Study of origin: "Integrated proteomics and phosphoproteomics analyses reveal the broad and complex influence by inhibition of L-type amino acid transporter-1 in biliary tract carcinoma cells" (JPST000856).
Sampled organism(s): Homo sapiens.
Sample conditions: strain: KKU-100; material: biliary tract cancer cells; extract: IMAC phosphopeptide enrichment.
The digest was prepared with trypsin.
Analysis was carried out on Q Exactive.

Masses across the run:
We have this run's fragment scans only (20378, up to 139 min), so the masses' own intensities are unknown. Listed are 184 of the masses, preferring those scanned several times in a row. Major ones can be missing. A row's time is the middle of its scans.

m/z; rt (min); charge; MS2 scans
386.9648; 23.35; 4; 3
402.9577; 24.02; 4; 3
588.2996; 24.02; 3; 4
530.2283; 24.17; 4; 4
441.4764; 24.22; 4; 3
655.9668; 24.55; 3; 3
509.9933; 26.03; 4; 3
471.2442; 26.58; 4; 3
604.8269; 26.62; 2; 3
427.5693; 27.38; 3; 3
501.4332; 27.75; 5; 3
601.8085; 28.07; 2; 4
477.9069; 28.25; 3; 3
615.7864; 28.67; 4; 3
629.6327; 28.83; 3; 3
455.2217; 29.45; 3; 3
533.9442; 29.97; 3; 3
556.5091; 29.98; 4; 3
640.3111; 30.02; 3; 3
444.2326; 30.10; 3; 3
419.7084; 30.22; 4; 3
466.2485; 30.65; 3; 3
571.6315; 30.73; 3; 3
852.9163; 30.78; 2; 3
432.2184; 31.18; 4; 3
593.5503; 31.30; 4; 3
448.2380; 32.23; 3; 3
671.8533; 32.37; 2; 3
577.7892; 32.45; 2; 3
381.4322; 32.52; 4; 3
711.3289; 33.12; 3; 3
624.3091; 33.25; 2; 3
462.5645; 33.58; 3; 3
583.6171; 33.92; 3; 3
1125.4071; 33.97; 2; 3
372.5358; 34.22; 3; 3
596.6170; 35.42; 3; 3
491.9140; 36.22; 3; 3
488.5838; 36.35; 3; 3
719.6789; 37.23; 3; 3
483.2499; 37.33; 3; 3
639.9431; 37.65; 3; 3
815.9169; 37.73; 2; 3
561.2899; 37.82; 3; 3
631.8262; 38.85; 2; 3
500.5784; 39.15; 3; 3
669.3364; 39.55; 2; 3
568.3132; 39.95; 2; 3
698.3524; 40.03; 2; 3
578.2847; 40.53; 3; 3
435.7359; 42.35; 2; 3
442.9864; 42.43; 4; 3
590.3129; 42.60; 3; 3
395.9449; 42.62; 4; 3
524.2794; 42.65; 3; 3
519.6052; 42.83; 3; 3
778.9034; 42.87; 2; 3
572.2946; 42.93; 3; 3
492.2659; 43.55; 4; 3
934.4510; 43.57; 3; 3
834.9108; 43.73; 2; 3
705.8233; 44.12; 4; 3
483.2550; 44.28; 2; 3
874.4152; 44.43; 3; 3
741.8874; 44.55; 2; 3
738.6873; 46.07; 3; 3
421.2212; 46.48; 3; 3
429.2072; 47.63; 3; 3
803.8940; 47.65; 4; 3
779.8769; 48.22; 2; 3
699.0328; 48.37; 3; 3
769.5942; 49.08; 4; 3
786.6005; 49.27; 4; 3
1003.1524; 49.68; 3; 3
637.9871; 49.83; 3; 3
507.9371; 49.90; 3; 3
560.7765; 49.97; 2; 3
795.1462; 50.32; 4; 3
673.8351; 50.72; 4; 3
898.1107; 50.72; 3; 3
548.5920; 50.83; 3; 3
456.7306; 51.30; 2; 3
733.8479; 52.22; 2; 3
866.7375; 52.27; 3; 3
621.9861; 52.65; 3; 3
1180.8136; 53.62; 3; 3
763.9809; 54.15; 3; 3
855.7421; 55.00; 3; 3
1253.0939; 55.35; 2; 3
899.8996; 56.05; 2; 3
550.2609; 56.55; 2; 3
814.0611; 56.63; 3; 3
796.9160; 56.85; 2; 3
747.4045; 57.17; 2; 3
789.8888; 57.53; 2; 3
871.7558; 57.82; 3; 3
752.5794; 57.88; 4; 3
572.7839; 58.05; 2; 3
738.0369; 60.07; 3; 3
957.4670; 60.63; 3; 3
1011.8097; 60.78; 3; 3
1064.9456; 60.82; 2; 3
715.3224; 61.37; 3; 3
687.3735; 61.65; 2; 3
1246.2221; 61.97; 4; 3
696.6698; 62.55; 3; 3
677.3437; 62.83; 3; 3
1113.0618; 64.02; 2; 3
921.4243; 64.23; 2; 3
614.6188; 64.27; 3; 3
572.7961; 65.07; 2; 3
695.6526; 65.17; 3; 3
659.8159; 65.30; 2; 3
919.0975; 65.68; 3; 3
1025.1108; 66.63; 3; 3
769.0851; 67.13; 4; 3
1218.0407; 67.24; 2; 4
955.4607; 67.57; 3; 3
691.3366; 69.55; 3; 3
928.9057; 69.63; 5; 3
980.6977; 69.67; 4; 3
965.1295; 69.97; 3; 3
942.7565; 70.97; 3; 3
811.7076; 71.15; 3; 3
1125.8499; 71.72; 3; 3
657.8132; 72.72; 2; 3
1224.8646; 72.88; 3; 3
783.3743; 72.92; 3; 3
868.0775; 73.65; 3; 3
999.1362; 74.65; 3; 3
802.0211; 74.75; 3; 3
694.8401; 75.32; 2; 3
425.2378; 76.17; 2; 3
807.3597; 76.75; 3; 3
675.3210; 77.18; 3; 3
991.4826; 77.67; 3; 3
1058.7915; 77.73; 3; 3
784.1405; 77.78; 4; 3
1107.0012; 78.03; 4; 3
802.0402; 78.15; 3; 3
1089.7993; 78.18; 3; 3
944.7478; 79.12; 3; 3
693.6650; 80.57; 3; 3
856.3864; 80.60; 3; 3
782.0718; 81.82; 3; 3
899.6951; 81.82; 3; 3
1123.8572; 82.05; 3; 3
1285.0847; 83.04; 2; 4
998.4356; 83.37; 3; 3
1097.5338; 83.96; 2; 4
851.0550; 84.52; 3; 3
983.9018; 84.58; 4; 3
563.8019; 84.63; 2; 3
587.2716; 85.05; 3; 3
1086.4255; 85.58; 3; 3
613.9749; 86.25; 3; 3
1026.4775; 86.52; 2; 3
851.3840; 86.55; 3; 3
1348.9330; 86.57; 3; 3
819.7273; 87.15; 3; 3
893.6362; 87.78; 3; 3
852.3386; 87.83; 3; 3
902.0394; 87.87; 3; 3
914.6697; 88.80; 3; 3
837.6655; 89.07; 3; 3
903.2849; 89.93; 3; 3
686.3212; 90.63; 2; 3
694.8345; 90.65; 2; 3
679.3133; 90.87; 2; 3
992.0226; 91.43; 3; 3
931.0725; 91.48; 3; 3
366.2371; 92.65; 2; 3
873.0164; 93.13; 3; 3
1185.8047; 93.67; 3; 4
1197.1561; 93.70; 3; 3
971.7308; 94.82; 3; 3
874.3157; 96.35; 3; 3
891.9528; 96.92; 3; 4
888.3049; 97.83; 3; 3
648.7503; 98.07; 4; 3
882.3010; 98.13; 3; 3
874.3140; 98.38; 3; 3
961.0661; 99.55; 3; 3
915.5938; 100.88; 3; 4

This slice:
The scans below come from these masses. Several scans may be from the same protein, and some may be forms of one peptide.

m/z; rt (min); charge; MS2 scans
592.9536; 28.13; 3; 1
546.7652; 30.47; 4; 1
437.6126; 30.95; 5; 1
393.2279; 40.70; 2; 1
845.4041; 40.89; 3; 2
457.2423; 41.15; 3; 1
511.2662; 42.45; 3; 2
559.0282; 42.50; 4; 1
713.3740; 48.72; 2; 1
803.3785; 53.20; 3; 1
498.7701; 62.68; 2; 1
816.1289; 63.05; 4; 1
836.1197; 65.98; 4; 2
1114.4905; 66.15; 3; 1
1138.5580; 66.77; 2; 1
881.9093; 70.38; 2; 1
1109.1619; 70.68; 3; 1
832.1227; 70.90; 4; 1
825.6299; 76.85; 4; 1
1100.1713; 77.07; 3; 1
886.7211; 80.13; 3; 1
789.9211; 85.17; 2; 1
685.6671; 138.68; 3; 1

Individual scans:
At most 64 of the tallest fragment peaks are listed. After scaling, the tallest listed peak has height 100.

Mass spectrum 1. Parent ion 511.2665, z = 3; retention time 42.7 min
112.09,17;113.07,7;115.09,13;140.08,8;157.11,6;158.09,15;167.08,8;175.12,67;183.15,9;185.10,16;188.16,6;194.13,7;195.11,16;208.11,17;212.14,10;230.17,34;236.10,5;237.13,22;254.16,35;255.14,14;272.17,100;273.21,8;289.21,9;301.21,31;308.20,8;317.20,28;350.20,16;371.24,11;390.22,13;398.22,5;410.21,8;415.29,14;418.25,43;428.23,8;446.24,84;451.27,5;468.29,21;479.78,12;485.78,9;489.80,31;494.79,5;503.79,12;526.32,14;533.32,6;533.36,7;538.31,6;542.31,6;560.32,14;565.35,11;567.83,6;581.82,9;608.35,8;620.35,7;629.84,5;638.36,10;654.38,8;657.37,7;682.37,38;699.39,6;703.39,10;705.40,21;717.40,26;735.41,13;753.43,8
Interpretation: [TMT6plex]-SEPRPPISS[Phospho]PR
Confidence in the match: strong, 85%
Alternative assignments: [TMT6plex]-SEPRPPIS[Phospho]SPR (very weak, 15%)
Interpreted peaks (first sequence): immonium R-NH3 (112.09), y1-H2O (157.11), y1-NH3 (158.09), y1 (175.12), PP internal (195.11), cleaved tag (230.17), y2-H2O (254.16), y2-NH3 (255.14), y2 (272.17), a1 (289.21), PPI internal (308.20), b1 (317.20), b4²⁺ (350.20), b5-NH3²⁺ (390.22), a2 (418.25), b2-H2O (428.23), b2 (446.24), b7-H2O²⁺ (494.79), b7²⁺ (503.79), b8-H2O²⁺ (538.31), b9-H3PO4²⁺ (581.82), y6-H3PO4 (638.36), b4-NH3 (682.37), b4 (699.39), y7-H3PO4 (735.41)

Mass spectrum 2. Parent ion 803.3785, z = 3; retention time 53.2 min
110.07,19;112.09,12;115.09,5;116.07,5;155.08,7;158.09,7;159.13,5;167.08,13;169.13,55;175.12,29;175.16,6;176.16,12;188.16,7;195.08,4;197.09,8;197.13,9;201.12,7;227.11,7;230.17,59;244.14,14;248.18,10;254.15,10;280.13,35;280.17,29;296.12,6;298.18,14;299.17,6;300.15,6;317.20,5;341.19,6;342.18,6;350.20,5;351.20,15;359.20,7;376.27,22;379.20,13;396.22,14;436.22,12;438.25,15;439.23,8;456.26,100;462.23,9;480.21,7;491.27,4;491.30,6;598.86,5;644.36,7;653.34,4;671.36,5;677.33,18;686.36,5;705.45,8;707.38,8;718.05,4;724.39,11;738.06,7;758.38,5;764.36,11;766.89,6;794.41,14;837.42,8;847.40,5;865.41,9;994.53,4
Interpretation: [TMT6plex]-SSSADSTPS[Phospho]PTSSLSSEDK[TMT6plex]
Confidence in the match: moderate, 70%
Alternative assignments: [TMT6plex]-SSSADSTPSPTS[Phospho]SLSSEDK[TMT6plex] (very weak, 5%); [TMT6plex]-SSSADST[Phospho]PSPTSSLSSEDK[TMT6plex] (very weak, 5%); [TMT6plex]-SSSADSTPSPT[Phospho]SSLSSEDK[TMT6plex] (very weak, 5%)
Interpreted peaks (first sequence): cleaved tag (230.17), b1 (317.20), y1 (376.27), b3 (491.27), y2 (491.30), b5 (677.33), y4 (707.38), b6 (764.36), y5 (794.41), a7 (837.42), b7-H2O (847.40), b7 (865.41), y7 (994.53)

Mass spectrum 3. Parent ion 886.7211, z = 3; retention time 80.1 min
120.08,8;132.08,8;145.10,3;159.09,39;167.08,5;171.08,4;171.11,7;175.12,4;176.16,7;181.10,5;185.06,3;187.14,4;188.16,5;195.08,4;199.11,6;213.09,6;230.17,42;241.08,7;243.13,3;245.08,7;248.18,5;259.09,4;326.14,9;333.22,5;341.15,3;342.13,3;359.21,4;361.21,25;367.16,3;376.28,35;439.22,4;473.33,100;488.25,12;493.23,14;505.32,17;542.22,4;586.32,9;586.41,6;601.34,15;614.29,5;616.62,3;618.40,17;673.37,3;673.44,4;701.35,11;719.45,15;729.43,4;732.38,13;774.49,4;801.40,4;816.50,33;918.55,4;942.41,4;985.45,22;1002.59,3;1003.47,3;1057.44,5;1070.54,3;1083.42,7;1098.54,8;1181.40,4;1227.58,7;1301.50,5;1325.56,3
Interpretation: no peptide assigned

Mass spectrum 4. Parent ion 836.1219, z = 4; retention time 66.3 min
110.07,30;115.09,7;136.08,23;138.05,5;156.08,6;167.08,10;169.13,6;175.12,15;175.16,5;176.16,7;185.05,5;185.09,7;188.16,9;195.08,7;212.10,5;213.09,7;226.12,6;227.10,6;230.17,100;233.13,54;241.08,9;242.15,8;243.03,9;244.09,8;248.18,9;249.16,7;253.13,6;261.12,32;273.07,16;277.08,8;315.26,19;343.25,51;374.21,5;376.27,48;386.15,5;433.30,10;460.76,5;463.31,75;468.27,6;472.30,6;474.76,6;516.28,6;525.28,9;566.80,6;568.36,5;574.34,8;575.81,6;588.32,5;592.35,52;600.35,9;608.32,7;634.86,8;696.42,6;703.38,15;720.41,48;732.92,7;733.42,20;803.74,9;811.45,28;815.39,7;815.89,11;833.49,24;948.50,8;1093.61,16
Interpretation: [TMT6plex]-LPQQDHT[Phospho]TTTDS[Phospho]EM[Oxidation]EEPYLQESK[TMT6plex]
Confidence in the match: very weak, 20%
Alternative assignments: [TMT6plex]-LPQQDHTT[Phospho]TTDS[Phospho]EM[Oxidation]EEPYLQESK[TMT6plex] (very weak, 10%); [TMT6plex]-LPQQDHT[Phospho]TTT[Phospho]DSEM[Oxidation]EEPYLQESK[TMT6plex] (very weak, 10%); [TMT6plex]-LPQQDHT[Phospho]TT[Phospho]TDSEM[Oxidation]EEPYLQESK[TMT6plex] (very weak, 10%)
Interpreted peaks (first sequence): immonium H (110.07), immonium Y (136.08), PQ internal (226.12), EP internal (227.10), cleaved tag (230.17), PY-CO internal (233.13), LQ internal (242.15), QD internal (244.09), PY internal (261.12), EM[Oxidation] internal (277.08), a1 (315.26), b1 (343.25), PYL internal (374.21), y1 (376.27), y2 (463.31), b6²⁺ (474.76), b7-H3PO4²⁺ (516.28), b8-H3PO4²⁺ (566.80), b3 (568.36), y3-H2O (574.34), y3 (592.35), b4 (696.42), y4-NH3 (703.38), y4 (720.41), b5 (811.45), y5 (833.49), b6 (948.50), y7 (1093.61)

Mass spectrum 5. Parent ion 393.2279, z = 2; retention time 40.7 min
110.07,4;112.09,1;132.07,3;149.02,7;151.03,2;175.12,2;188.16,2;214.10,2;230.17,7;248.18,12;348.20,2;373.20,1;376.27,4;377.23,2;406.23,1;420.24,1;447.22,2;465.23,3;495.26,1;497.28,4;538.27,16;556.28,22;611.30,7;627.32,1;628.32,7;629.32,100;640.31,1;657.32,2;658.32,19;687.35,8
Interpretation: no peptide assigned

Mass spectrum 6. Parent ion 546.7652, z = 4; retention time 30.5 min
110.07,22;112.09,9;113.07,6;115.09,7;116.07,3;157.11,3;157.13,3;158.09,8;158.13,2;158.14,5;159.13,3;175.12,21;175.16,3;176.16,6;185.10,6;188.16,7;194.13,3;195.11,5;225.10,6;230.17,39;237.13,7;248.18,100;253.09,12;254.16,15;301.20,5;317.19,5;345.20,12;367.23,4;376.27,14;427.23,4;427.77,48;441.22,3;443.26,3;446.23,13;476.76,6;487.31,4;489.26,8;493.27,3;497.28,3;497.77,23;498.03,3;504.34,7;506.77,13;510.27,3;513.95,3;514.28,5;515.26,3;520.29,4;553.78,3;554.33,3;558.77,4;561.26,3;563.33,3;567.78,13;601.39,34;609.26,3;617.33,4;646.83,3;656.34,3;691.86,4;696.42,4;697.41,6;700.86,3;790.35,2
Interpretation: [TMT6plex]-DHS[Phospho]SSRPSS[Phospho]PRPQK[TMT6plex]
Confidence in the match: very weak, 35%
Alternative assignments: [TMT6plex]-DHSSS[Phospho]RPSS[Phospho]PRPQK[TMT6plex] (very weak, 25%); [TMT6plex]-DHSS[Phospho]SRPSS[Phospho]PRPQK[TMT6plex] (very weak, 20%)
Interpreted peaks (first sequence): immonium H (110.07), immonium R-NH3 (112.09), cleaved tag (230.17), y3²⁺ (301.20), b1 (345.20), y1 (376.27), y5²⁺ (427.77), b6-H3PO4²⁺ (441.22), y2-NH3 (487.31), y2 (504.34), y8-H3PO4²⁺ (554.33), y3 (601.39)

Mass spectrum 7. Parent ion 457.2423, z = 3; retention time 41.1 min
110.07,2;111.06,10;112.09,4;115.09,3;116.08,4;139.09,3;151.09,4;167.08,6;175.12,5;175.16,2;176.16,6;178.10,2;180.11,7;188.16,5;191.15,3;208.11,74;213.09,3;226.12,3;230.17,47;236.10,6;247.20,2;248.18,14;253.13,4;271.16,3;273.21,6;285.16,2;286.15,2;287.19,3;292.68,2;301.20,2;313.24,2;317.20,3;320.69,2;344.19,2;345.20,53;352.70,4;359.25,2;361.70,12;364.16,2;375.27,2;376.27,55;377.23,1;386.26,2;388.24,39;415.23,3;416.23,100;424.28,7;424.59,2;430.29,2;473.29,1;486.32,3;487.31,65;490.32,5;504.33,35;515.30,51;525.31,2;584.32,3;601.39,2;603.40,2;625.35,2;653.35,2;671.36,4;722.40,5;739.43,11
Interpretation: [TMT6plex]-DAVSS[Phospho]PQK[TMT6plex]
Confidence in the match: moderate, 70%
Alternative assignments: [TMT6plex]-DAVS[Phospho]SPQK[TMT6plex] (very weak, 25%)
Interpreted peaks (first sequence): PQ internal (226.12), cleaved tag (230.17), y3-NH3²⁺ (292.68), y3²⁺ (301.20), a1 (317.20), b1 (345.20), y1-NH3 (359.25), y1 (376.27), a2 (388.24), b2 (416.23), y2-H2O (486.32), a3 (487.31), y2 (504.33), b3 (515.30), b4-H2O (584.32), y3 (601.39), b5-H3PO4 (671.36)

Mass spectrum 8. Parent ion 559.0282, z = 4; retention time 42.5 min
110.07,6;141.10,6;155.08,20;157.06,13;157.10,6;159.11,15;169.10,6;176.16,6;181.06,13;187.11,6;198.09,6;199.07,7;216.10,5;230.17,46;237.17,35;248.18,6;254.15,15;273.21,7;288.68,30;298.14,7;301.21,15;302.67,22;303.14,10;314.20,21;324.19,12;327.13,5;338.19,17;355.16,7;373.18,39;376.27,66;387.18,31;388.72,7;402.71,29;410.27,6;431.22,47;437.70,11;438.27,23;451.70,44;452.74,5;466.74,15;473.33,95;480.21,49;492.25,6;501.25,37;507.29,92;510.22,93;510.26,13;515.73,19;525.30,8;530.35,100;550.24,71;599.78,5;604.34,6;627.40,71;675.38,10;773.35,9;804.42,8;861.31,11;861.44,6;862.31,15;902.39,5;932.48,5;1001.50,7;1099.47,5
Interpretation: [TMT6plex]-AHS[Phospho]PAEGASVESSSPGPK[TMT6plex]
Confidence in the match: very strong, 99%
Alternative assignments: none found
Interpreted peaks: immonium H (110.07), PA-CO internal (141.10), PG internal (155.08), SV-CO internal (159.11), PA internal (169.10), SV internal (187.11), GAS-H2O internal (198.09), GAS internal (216.10), cleaved tag (230.17), y2²⁺ (237.17), b3-H3PO4²⁺ (254.15), a1 (273.21), PAE internal (298.14), b1 (301.21), b4-H3PO4²⁺ (302.67), b3²⁺ (303.14), y4²⁺ (314.20), b5-H3PO4²⁺ (338.19), PAEG internal (355.16), y1 (376.27), b5²⁺ (387.18), b6-H3PO4²⁺ (402.71), a2 (410.27), b7-H3PO4²⁺ (431.22), b2 (438.27), b6²⁺ (451.70), b8-H3PO4²⁺ (466.74), y2 (473.33), b7²⁺ (480.21), b3-H3PO4 (507.29), b9-H3PO4²⁺ (510.26), b8²⁺ (515.73), y3 (530.35), b9-H2O²⁺ (550.24), b10-H2O²⁺ (599.78), b4-H3PO4 (604.34), y4 (627.40), b5-H3PO4 (675.38), b5 (773.35), b6-H3PO4 (804.42), b7-H3PO4 (861.44), b6 (902.39), b8-H3PO4 (932.48), b9-H2O (1099.47)

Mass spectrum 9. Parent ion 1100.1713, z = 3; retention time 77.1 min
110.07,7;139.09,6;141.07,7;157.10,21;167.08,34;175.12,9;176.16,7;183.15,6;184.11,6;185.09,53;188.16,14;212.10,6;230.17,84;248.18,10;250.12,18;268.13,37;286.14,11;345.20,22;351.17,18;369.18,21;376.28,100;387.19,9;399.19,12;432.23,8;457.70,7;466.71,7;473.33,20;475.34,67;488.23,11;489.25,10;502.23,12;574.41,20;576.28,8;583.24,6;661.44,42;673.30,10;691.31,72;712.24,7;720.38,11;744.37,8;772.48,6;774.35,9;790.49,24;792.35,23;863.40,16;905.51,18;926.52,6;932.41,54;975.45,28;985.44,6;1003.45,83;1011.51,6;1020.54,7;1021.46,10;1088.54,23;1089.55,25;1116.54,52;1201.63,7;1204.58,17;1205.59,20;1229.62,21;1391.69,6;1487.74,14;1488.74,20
Interpretation: [TMT6plex]-DSGSDTAS[Phospho]AIIPSTTPSVDS[Phospho]DDESVVK[TMT6plex]
Confidence in the match: strong, 95%
Alternative assignments: none found
Interpreted peaks: PS-CO internal (157.10), PS-H2O internal (167.08), PS internal (185.09), cleaved tag (230.17), PST-H2O internal (268.13), PST internal (286.14), b1 (345.20), y1 (376.28), PSTT internal (387.19), PSVD internal (399.19), b2 (432.23), y2 (475.34), b3 (489.25), y3 (574.41), b4 (576.28), y4 (661.44), b5-H2O (673.30), b5 (691.31), y12-H3PO4²⁺ (744.37), y5-H2O (772.48), b6-H2O (774.35), y5 (790.49), b6 (792.35), b7 (863.40), y6 (905.51), b8-H3PO4 (932.41), y26³⁺ (985.44), b9-H3PO4 (1003.45), y7 (1020.54), b10-H3PO4 (1116.54), y9-H3PO4 (1204.58), y9-H3PO4 M+1 (1205.59), b11-H3PO4 (1229.62), y12-H3PO4 (1487.74), y12-H3PO4 M+1 (1488.74)

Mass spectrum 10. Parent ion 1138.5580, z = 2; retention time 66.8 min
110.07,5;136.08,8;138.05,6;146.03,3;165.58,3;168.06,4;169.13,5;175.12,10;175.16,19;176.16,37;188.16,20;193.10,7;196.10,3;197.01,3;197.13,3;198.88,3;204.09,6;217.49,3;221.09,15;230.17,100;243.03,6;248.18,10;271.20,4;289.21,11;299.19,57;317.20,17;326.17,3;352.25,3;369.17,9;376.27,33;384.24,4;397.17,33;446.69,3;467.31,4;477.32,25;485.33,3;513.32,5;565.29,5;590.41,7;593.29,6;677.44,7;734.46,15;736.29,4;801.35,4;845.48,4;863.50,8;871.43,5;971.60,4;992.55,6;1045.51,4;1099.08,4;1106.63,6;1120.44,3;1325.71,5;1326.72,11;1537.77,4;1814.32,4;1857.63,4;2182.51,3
Interpretation: [TMT6plex]-S[Phospho]PVENDGYIEEGSITK[TMT6plex]
Confidence in the match: strong, 95%
Alternative assignments: [TMT6plex]-SPVENDGY[Phospho]IEEGSITK[TMT6plex] (very weak, 5%)
Interpreted peaks (first sequence): immonium Y (136.08), cleaved tag (230.17), PVE internal (326.17), a1 (369.17), y1 (376.27), b1 (397.17), y2 (477.32), a3 (565.29), y3 (590.41), b3 (593.29), y4 (677.44), y5 (734.46), y6-H2O (845.48), y6 (863.50), y7 (992.55), y10 (1325.71)

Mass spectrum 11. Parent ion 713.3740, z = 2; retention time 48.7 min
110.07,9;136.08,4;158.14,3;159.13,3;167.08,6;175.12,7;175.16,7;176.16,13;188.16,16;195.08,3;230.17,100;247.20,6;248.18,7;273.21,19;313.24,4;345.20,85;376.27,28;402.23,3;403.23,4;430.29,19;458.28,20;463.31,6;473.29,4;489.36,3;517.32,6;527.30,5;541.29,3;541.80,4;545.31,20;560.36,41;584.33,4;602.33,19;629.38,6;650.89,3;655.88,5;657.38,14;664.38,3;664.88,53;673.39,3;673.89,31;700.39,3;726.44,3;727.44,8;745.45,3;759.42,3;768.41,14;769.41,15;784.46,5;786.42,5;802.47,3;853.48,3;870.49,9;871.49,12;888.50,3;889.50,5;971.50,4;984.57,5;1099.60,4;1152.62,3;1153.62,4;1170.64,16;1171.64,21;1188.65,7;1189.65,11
Interpretation: [TMT6plex]-DISGPS[Phospho]PSK[TMT6plex]
Confidence in the match: very strong, 99%
Alternative assignments: none found
Interpreted peaks: cleaved tag (230.17), b1 (345.20), y1 (376.27), a2 (430.29), b2 (458.28), y2 (463.31), a3 (517.32), b3-H2O (527.30), b3 (545.31), y3 (560.36), b4-H2O (584.33), b4 (602.33), y4-H3PO4 (629.38), precursor-H3PO4²⁺ (664.38), y5-H3PO4 (726.44), b6-H3PO4 (768.41), y7-H3PO4 (870.49)

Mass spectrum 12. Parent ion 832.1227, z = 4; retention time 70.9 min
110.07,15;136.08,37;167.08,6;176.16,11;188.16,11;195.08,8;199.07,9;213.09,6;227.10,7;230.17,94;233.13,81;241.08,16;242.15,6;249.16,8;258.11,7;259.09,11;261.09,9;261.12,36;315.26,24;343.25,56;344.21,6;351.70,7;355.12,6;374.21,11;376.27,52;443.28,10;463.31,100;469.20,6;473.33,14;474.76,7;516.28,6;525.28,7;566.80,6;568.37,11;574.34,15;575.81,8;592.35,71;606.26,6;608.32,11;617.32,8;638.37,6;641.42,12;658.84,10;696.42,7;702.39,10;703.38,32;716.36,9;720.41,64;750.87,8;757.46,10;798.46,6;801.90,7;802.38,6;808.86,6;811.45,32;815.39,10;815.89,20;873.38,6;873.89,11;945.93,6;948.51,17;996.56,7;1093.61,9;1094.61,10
Interpretation: [TMT6plex]-LPQQDHT[Phospho]TTTDS[Phospho]EMEEPYLQESK[TMT6plex]
Confidence in the match: very weak, 25%
Alternative assignments: [TMT6plex]-LPQQDHT[Phospho]TTT[Phospho]DSEMEEPYLQESK[TMT6plex] (very weak, 15%); [TMT6plex]-LPQQDHTTT[Phospho]TDS[Phospho]EMEEPYLQESK[TMT6plex] (very weak, 15%); [TMT6plex]-LPQQDHTT[Phospho]TTDS[Phospho]EMEEPYLQESK[TMT6plex] (very weak, 15%)
Interpreted peaks (first sequence): immonium H (110.07), immonium Y (136.08), EP internal (227.10), cleaved tag (230.17), PY-CO internal (233.13), EE-H2O internal (241.08), LQ internal (242.15), QE internal (258.11), EE internal (259.09), EM internal (261.09), PY internal (261.12), a1 (315.26), b1 (343.25), y4-H2O²⁺ (351.70), PYL internal (374.21), y1 (376.27), y2 (463.31), PQQD internal (469.20), b6²⁺ (474.76), b7-H3PO4²⁺ (516.28), b8-H3PO4²⁺ (566.80), b3 (568.37), y3-H2O (574.34), y3 (592.35), PQQDH internal (606.26), b9-H3PO4²⁺ (617.32), b4 (696.42), y4-H2O (702.39), y4-NH3 (703.38), y4 (720.41), b12-H3PO4²⁺ (808.86), b5 (811.45), b13-H3PO4²⁺ (873.38), b13-H3PO4²⁺ M+1 (873.89), b6 (948.51), y6 (996.56), y7 (1093.61), y7 M+1 (1094.61)

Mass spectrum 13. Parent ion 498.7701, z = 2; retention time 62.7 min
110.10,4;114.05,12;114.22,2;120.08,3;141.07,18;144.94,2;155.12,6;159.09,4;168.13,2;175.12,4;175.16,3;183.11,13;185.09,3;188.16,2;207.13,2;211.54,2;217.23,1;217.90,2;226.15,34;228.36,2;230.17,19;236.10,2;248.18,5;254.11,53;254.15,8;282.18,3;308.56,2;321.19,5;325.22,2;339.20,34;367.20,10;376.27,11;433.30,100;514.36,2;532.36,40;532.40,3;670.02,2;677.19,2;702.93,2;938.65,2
Interpretation: [Acetyl]-AAS[Phospho]LVGK[TMT6plex]
Confidence in the match: very strong, 99%
Alternative assignments: none found
Interpreted peaks: b1 (114.05), b2 (185.09), cleaved tag (230.17), b3-H3PO4 (254.11), b4-H3PO4 (367.20), y1 (376.27), y2 (433.30), y3-H2O (514.36), y3 (532.36)

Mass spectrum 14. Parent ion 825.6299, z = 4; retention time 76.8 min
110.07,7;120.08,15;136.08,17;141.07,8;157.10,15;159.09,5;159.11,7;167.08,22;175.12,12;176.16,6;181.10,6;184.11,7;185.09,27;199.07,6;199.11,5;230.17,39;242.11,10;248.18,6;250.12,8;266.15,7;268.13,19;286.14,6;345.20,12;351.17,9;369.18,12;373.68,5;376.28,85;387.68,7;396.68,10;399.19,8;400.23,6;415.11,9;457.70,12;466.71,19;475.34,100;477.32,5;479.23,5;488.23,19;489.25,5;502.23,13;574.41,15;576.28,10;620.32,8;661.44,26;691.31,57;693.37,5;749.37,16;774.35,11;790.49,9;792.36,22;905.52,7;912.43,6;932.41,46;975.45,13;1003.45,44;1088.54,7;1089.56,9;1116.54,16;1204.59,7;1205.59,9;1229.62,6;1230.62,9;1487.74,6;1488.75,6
Interpretation: [TMT6plex]-DSGSDTAS[Phospho]AIIPSTTPSVDS[Phospho]DDESVVK[TMT6plex] isolated at M+1
Confidence in the match: moderate, 75%
Alternative assignments: [TMT6plex]-DSGSDTAS[Phospho]AIIPSTT[Phospho]PSVDSDDESVVK[TMT6plex] isolated at M+1 (very weak, 10%); [TMT6plex]-DSGSDTAS[Phospho]AIIPSTTPS[Phospho]VDSDDESVVK[TMT6plex] isolated at M+1 (very weak, 5%)
Interpreted peaks (first sequence): PS-CO internal (157.10), PS-H2O internal (167.08), TP-H2O internal (181.10), PS internal (185.09), TP internal (199.11), cleaved tag (230.17), PST-H2O internal (268.13), PST internal (286.14), b1 (345.20), y1 (376.28), PSVD internal (399.19), y2 (475.34), b3 (489.25), y3 (574.41), b4 (576.28), y4 (661.44), b5 (691.31), b6-H2O (774.35), y5 (790.49), b6 (792.36), y6 (905.52), b8-H3PO4 (932.41), b9-H3PO4 (1003.45), y8-H3PO4 (1089.56), b10-H3PO4 (1116.54), y9-H3PO4 (1204.59), y9-H3PO4 M+1 (1205.59), b11-H3PO4 (1229.62), b11-H3PO4 M+1 (1230.62), y12-H3PO4 (1487.74), y12-H3PO4 M+1 (1488.75)

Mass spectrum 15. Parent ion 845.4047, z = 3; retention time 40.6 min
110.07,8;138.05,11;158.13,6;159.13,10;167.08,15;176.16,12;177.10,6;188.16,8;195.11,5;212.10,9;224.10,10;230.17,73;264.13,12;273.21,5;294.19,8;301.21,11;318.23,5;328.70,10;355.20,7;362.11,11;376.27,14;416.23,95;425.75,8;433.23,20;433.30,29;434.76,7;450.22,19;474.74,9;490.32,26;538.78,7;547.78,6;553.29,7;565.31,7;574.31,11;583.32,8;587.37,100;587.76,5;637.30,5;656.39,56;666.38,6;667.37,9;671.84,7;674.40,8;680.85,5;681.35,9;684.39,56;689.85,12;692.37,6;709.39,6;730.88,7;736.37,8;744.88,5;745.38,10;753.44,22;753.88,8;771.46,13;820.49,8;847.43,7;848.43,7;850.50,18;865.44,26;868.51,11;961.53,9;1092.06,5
Interpretation: [TMT6plex]-ADHRSS[Phospho]PNVANQPPS[Phospho]PGGK[TMT6plex]
Confidence in the match: strong, 90%
Alternative assignments: [TMT6plex]-ADHRS[Phospho]SPNVANQPPS[Phospho]PGGK[TMT6plex] (very weak, 10%)
Interpreted peaks (first sequence): immonium H (110.07), PP internal (195.11), PN internal (212.10), cleaved tag (230.17), a1 (273.21), y4²⁺ (294.19), b1 (301.21), y5-H3PO4²⁺ (328.70), b4²⁺ (355.20), PPS[Phospho] internal (362.11), y1 (376.27), b2 (416.23), y7-H3PO4²⁺ (425.75), b6-H3PO4²⁺ (433.23), y2 (433.30), y7²⁺ (474.74), y3 (490.32), b3 (553.29), y4 (587.37), b8²⁺ (587.76), b9²⁺ (637.30), y5-H3PO4 (656.39), y11-H2O²⁺ (671.84), y11²⁺ (680.85), b4-NH3 (692.37), b4 (709.39), b12-H3PO4²⁺ (744.88), y6-H3PO4 (753.44), y7-H3PO4 (850.50), b6-H3PO4 (865.44)

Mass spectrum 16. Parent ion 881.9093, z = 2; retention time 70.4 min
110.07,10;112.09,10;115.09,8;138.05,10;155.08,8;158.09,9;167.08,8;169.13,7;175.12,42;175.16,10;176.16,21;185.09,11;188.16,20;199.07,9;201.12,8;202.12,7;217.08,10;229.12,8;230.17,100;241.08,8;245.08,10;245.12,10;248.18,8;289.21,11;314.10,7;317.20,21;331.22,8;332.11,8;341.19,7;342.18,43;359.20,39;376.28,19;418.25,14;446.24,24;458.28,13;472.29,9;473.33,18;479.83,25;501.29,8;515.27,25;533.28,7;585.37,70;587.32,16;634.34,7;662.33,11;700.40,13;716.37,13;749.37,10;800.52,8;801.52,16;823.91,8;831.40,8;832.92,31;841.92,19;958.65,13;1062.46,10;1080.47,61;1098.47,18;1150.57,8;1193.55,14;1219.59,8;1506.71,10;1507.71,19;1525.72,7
Interpretation: [TMT6plex]-SES[Phospho]FSSEDLIPSR
Confidence in the match: moderate, 70%
Alternative assignments: [TMT6plex]-SESFS[Phospho]SEDLIPSR (very weak, 20%); [TMT6plex]-SESFSS[Phospho]EDLIPSR (very weak, 5%)
Interpreted peaks (first sequence): immonium R-NH3 (112.09), y1-NH3 (158.09), PS-H2O internal (167.08), y1 (175.12), PS internal (185.09), SE-H2O internal (199.07), DL-CO internal (201.12), SE internal (217.08), DL internal (229.12), cleaved tag (230.17), ED internal (245.08), y2-NH3 (245.12), a1 (289.21), SED-H2O internal (314.10), b1 (317.20), SED internal (332.11), y3-H2O (341.19), y3-NH3 (342.18), y3 (359.20), a2 (418.25), b2 (446.24), y4 (472.29), b3-H3PO4 (515.27), y5 (585.37), b4-H3PO4 (662.33), y6 (700.40), b5-H3PO4 (749.37), precursor-H3PO4²⁺ (832.92), b8-H3PO4 (1080.47), y10 (1150.57), b9-H3PO4 (1193.55), y11-H3PO4 (1219.59)

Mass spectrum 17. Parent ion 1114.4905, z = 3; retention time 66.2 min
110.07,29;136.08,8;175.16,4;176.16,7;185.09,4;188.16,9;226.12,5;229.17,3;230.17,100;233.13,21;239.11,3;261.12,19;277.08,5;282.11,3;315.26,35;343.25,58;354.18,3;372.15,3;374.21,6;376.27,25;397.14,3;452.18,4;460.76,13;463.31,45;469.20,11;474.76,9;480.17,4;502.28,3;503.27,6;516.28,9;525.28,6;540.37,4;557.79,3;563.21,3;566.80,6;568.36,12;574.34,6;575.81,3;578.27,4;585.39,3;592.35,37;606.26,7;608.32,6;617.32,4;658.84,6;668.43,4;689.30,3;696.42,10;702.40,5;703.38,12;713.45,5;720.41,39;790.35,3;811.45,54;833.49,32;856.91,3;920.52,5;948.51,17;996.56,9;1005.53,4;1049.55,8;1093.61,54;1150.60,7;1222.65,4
Interpretation: [TMT6plex]-LPQQDHTTT[Phospho]TDS[Phospho]EM[Oxidation]EEPYLQESK[TMT6plex]
Confidence in the match: weak, 50%
Alternative assignments: [TMT6plex]-LPQQDHTTT[Phospho]T[Phospho]DSEM[Oxidation]EEPYLQESK[TMT6plex] (very weak, 30%); [TMT6plex]-LPQQDHTTTT[Phospho]DS[Phospho]EM[Oxidation]EEPYLQESK[TMT6plex] (very weak, 5%); [TMT6plex]-LPQQDHTT[Phospho]TTDS[Phospho]EM[Oxidation]EEPYLQESK[TMT6plex] (very weak, 5%)
Interpreted peaks (first sequence): immonium H (110.07), immonium Y (136.08), PQ internal (226.12), cleaved tag (230.17), PY-CO internal (233.13), HT internal (239.11), PY internal (261.12), EM[Oxidation] internal (277.08), a1 (315.26), b1 (343.25), PQQ internal (354.18), QQD internal (372.15), PYL internal (374.21), y1 (376.27), y2 (463.31), PQQD internal (469.20), b6²⁺ (474.76), b7-H2O²⁺ (516.28), b7²⁺ (525.28), a3 (540.37), b8-H2O²⁺ (566.80), b3 (568.36), y3-H2O (574.34), b8²⁺ (575.81), y3 (592.35), PQQDH internal (606.26), b9-H3PO4²⁺ (617.32), a4 (668.43), b4 (696.42), y4-H2O (702.40), y4-NH3 (703.38), y4 (720.41), b5 (811.45), y5 (833.49), a6 (920.52), b6 (948.51), y6 (996.56), b7 (1049.55), y7 (1093.61), b8 (1150.60), y8 (1222.65)

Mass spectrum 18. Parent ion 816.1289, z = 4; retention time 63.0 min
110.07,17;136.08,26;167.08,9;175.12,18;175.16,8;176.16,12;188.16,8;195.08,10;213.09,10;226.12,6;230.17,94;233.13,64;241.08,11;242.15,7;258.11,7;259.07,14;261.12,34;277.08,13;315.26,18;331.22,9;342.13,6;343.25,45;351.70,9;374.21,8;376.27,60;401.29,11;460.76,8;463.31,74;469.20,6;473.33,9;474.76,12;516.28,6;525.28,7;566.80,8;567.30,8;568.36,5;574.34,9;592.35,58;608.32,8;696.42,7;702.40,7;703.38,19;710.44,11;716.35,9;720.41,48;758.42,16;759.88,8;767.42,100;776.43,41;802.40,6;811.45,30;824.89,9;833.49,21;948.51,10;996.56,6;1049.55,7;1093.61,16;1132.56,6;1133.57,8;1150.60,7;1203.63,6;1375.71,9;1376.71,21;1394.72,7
Interpretation: [TMT6plex]-LPQQDHTTTTDS[Phospho]EM[Oxidation]EEPYLQESK[TMT6plex]
Confidence in the match: very weak, 30%
Alternative assignments: [TMT6plex]-LPQQDHTTT[Phospho]TDSEM[Oxidation]EEPYLQESK[TMT6plex] (very weak, 25%); [TMT6plex]-LPQQDHTTTT[Phospho]DSEM[Oxidation]EEPYLQESK[TMT6plex] (very weak, 20%); [TMT6plex]-LPQQDHTT[Phospho]TTDSEM[Oxidation]EEPYLQESK[TMT6plex] (very weak, 20%)
Interpreted peaks (first sequence): immonium H (110.07), immonium Y (136.08), PQ internal (226.12), cleaved tag (230.17), PY-CO internal (233.13), LQ internal (242.15), QE internal (258.11), EM[Oxidation]-H2O internal (259.07), PY internal (261.12), EM[Oxidation] internal (277.08), a1 (315.26), b1 (343.25), y4-H2O²⁺ (351.70), PYL internal (374.21), y1 (376.27), y2 (463.31), PQQD internal (469.20), b6²⁺ (474.76), b7-H2O²⁺ (516.28), b7²⁺ (525.28), b8-H2O²⁺ (566.80), b8-H2O²⁺ M+1 (567.30), b3 (568.36), y3-H2O (574.34), y3 (592.35), b4 (696.42), y4-H2O (702.40), y4-NH3 (703.38), y4 (720.41), b5 (811.45), y5 (833.49), b6 (948.51), y6 (996.56), b7 (1049.55), y7 (1093.61), b8 (1150.60)

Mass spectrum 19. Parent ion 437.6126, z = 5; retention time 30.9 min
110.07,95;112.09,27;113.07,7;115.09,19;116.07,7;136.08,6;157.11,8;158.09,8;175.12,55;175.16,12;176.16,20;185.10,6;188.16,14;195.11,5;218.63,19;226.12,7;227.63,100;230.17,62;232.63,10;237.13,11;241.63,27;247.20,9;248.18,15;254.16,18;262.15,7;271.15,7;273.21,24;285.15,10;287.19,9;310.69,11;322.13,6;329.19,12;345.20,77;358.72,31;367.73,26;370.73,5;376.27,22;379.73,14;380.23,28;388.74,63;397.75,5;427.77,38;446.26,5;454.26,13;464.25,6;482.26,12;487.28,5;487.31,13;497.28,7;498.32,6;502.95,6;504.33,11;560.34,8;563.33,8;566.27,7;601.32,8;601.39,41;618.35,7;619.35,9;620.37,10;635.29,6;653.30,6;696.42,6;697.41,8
Interpretation: [TMT6plex]-DHSS[Phospho]SRPSS[Phospho]PRPQK[TMT6plex]
Confidence in the match: very weak, 25%
Alternative assignments: [TMT6plex]-DHSSS[Phospho]RPSS[Phospho]PRPQK[TMT6plex] (very weak, 20%); [TMT6plex]-DHSS[Phospho]S[Phospho]RPSSPRPQK[TMT6plex] (very weak, 15%); [TMT6plex]-DHSSSRPS[Phospho]S[Phospho]PRPQK[TMT6plex] (very weak, 10%)
Interpreted peaks (first sequence): immonium H (110.07), immonium R-NH3 (112.09), cleaved tag (230.17), b2-H2O²⁺ (232.63), b2²⁺ (241.63), b3²⁺ (285.15), b1 (345.20), y4-NH3²⁺ (370.73), y1 (376.27), y5²⁺ (427.77), a2 (454.26), b2-H2O (464.25), b2 (482.26), y2-NH3 (487.31), y2 (504.33), y3 (601.39)

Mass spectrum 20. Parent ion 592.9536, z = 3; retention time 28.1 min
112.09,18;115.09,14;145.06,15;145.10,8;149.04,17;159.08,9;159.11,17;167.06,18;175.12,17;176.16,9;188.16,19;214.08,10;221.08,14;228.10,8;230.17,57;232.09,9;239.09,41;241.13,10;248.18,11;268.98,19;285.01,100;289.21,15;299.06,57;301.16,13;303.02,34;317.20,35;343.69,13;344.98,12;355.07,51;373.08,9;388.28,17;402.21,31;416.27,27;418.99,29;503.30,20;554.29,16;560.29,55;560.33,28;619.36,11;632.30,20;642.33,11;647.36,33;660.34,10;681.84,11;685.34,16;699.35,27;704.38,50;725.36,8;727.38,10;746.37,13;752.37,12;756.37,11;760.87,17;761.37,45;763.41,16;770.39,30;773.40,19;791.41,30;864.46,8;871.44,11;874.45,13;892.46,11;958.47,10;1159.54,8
Interpretation: none found

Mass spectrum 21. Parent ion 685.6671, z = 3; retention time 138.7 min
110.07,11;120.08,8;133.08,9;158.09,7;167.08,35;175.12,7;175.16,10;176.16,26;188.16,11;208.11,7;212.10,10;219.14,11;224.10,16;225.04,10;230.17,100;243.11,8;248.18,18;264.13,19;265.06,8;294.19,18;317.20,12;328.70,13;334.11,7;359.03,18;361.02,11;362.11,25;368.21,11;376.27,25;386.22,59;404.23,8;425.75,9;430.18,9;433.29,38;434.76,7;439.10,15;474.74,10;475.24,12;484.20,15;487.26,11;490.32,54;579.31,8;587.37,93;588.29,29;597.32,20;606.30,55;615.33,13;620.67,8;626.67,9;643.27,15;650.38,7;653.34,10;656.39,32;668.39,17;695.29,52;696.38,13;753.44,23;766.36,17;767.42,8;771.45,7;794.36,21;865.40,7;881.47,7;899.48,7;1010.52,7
Compared with scan 15, the neutral mass is about 479.21 Da lighter. Shared peaks include that scan's y1, y2, y3, y4, y4²⁺ and y7²⁺.
Interpretation: [TMT6plex]-SS[Phospho]PNVANQPPS[Phospho]PGGK[TMT6plex]
Confidence in the match: strong, 90%
Alternative assignments: none found
Interpreted peaks: PN internal (212.10), cleaved tag (230.17), NQ internal (243.11), S[Phospho]P internal (265.06), y4²⁺ (294.19), b1 (317.20), y5-H3PO4²⁺ (328.70), PPS[Phospho] internal (362.11), y1 (376.27), b2-H3PO4 (386.22), y7-H3PO4²⁺ (425.75), y2 (433.29), y7²⁺ (474.74), b2 (484.20), y3 (490.32), y4 (587.37), b4-H3PO4 (597.32), y5-H3PO4 (656.39), b4 (695.29), b5-H3PO4 (696.38), y6-H3PO4 (753.44), a5 (766.36), b6-H3PO4 (767.42), b5 (794.36), b6 (865.40), b7-H3PO4 (881.47)

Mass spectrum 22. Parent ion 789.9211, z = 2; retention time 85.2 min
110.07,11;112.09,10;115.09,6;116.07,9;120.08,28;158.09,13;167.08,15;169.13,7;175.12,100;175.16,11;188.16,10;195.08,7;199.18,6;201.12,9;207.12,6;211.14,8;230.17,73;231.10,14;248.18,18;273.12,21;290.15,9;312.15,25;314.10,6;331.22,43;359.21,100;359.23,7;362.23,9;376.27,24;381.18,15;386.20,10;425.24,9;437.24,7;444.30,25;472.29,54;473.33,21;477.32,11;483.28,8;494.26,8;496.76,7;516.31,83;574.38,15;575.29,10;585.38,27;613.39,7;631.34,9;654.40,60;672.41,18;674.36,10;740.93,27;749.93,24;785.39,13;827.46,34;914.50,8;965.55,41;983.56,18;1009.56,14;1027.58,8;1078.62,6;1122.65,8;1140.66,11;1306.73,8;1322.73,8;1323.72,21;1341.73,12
Interpretation: [TMT6plex]-EILS[Phospho]PVDIIDR
Confidence in the match: very strong, 99%
Alternative assignments: none found
Interpreted peaks: immonium R-NH3 (112.09), y1-NH3 (158.09), y1 (175.12), cleaved tag (230.17), y2-NH3 (273.12), y2 (290.15), PVD internal (312.15), a1 (331.22), b1 (359.21), y3-NH3 (386.20), PVDI internal (425.24), a2 (444.30), b2 (472.29), y4 (516.31), b3 (585.38), y5 (631.34), b4-H3PO4 (654.40), precursor-H3PO4²⁺ (740.93), y7 (827.46), b7-H3PO4 (965.55), y9-H3PO4 (1009.56), b8-H3PO4 (1078.62), y10-H3PO4 (1122.65), b10-H3PO4 (1306.73)

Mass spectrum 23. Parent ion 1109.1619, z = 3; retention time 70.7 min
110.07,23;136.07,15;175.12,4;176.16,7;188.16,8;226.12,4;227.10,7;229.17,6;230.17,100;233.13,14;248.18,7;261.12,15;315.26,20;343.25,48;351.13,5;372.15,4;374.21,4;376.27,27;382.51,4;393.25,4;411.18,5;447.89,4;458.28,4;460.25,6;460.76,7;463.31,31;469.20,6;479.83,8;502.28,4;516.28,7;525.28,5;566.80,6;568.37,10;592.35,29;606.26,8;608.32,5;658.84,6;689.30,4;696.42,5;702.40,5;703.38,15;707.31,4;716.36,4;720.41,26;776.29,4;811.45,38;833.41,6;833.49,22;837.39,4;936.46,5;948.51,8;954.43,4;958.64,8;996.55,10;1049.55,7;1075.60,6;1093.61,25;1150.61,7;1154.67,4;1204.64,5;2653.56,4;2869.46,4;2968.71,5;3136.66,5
Interpretation: [TMT6plex]-LPQQDHTT[Phospho]TTDS[Phospho]EMEEPYLQESK[TMT6plex]
Confidence in the match: very weak, 20%
Alternative assignments: [TMT6plex]-LPQQDHTTTT[Phospho]DS[Phospho]EMEEPYLQESK[TMT6plex] (very weak, 20%); [TMT6plex]-LPQQDHTTT[Phospho]TDS[Phospho]EMEEPYLQESK[TMT6plex] (very weak, 20%); [TMT6plex]-LPQQDHTT[Phospho]TT[Phospho]DSEMEEPYLQESK[TMT6plex] (very weak, 15%)
Interpreted peaks (first sequence): immonium H (110.07), immonium Y (136.07), PQ internal (226.12), EP internal (227.10), cleaved tag (230.17), PY-CO internal (233.13), PY internal (261.12), a1 (315.26), b1 (343.25), PYL internal (374.21), y1 (376.27), y2 (463.31), PQQD internal (469.20), b7-H2O²⁺ (516.28), b7²⁺ (525.28), b8-H3PO4²⁺ (566.80), b3 (568.37), y3 (592.35), PQQDH internal (606.26), b4 (696.42), y4-H2O (702.40), y4-NH3 (703.38), PQQDHT internal (707.31), y4 (720.41), b5 (811.45), y5 (833.49), b6 (948.51), y6 (996.55), b7 (1049.55), y7-H2O (1075.60), y7 (1093.61), y8-H2O (1204.64)

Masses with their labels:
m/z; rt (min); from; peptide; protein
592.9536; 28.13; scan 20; unknown; -
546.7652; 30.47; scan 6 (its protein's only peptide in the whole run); [TMT6plex]-DHS[Phospho]SSRPSS[Phospho]PRPQK[TMT6plex] (site uncertain); BTBD10 (rests on one peptide)
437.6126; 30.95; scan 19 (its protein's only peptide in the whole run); [TMT6plex]-DHSS[Phospho]SRPSS[Phospho]PRPQK[TMT6plex] (only a guess); BTBD10, if the peptide is right (rests on one peptide)
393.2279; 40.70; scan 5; unknown; -
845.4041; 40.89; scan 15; [TMT6plex]-ADHRSS[Phospho]PNVANQPPS[Phospho]PGGK[TMT6plex] (site uncertain); AFDN
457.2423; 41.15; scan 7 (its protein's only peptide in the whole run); [TMT6plex]-DAVSS[Phospho]PQK[TMT6plex] (site uncertain); ELL2 (rests on one peptide)
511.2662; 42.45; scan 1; [TMT6plex]-SEPRPPISS[Phospho]PR (site uncertain); RAB11FIP1
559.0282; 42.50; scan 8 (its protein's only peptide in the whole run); [TMT6plex]-AHS[Phospho]PAEGASVESSSPGPK[TMT6plex]; FLCN (rests on one peptide)
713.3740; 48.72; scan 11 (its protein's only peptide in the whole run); [TMT6plex]-DISGPS[Phospho]PSK[TMT6plex]; APIP (rests on one peptide)
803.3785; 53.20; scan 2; [TMT6plex]-SSSADSTPS[Phospho]PTSSLSSEDK[TMT6plex] (site uncertain); CCDC88C
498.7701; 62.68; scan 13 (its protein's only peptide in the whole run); [Acetyl]-AAS[Phospho]LVGK[TMT6plex]; ITPA (rests on one peptide)
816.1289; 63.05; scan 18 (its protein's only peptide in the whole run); [TMT6plex]-LPQQDHTTTTDS[Phospho]EM[Oxidation]EEPYLQESK[TMT6plex] (site uncertain); PHC2 (rests on one peptide)
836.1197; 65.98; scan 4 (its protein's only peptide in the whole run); [TMT6plex]-LPQQDHT[Phospho]TTTDS[Phospho]EM[Oxidation]EEPYLQESK[TMT6plex] (only a guess); PHC2, if the peptide is right (rests on one peptide)
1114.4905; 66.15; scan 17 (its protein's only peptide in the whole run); [TMT6plex]-LPQQDHTTT[Phospho]TDS[Phospho]EM[Oxidation]EEPYLQESK[TMT6plex] (site uncertain); PHC2 (rests on one peptide)
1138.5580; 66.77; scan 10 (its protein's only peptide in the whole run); [TMT6plex]-S[Phospho]PVENDGYIEEGSITK[TMT6plex] (site uncertain); SCML1 (rests on one peptide)
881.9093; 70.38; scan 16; [TMT6plex]-SES[Phospho]FSSEDLIPSR (site uncertain); CCDC88C
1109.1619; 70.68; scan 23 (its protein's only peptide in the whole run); [TMT6plex]-LPQQDHTT[Phospho]TTDS[Phospho]EMEEPYLQESK[TMT6plex] (only a guess); PHC2, if the peptide is right (rests on one peptide)
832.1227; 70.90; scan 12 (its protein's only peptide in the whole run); [TMT6plex]-LPQQDHT[Phospho]TTTDS[Phospho]EMEEPYLQESK[TMT6plex] (only a guess); PHC2, if the peptide is right (rests on one peptide)
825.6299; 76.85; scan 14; [TMT6plex]-DSGSDTAS[Phospho]AIIPSTTPSVDS[Phospho]DDESVVK[TMT6plex] isolated at M+1 (site uncertain); RAB11FIP1
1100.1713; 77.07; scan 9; [TMT6plex]-DSGSDTAS[Phospho]AIIPSTTPSVDS[Phospho]DDESVVK[TMT6plex]; RAB11FIP1
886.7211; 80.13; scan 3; unknown; -
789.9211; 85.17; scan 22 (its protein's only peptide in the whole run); [TMT6plex]-EILS[Phospho]PVDIIDR; PLPP3 (rests on one peptide)
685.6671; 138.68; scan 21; [TMT6plex]-SS[Phospho]PNVANQPPS[Phospho]PGGK[TMT6plex]; AFDN

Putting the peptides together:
- Scans 1, 9 and 14: 2 peptides of Rab11 family-interacting protein 1 (RAB11FIP1, Q6WKZ4). These scans cover residues 183-209 and 521-531 of its 1283 residues.
- Scans 2 and 16: 2 peptides of Protein Daple (CCDC88C, Q9P219). These scans cover residues 231-249 and 1599-1611 of its 2028 residues.
- Scans 15 and 21: 2 peptides of Afadin (AFDN, P55196). These scans cover residues 1168-1186 of its 1824 residues.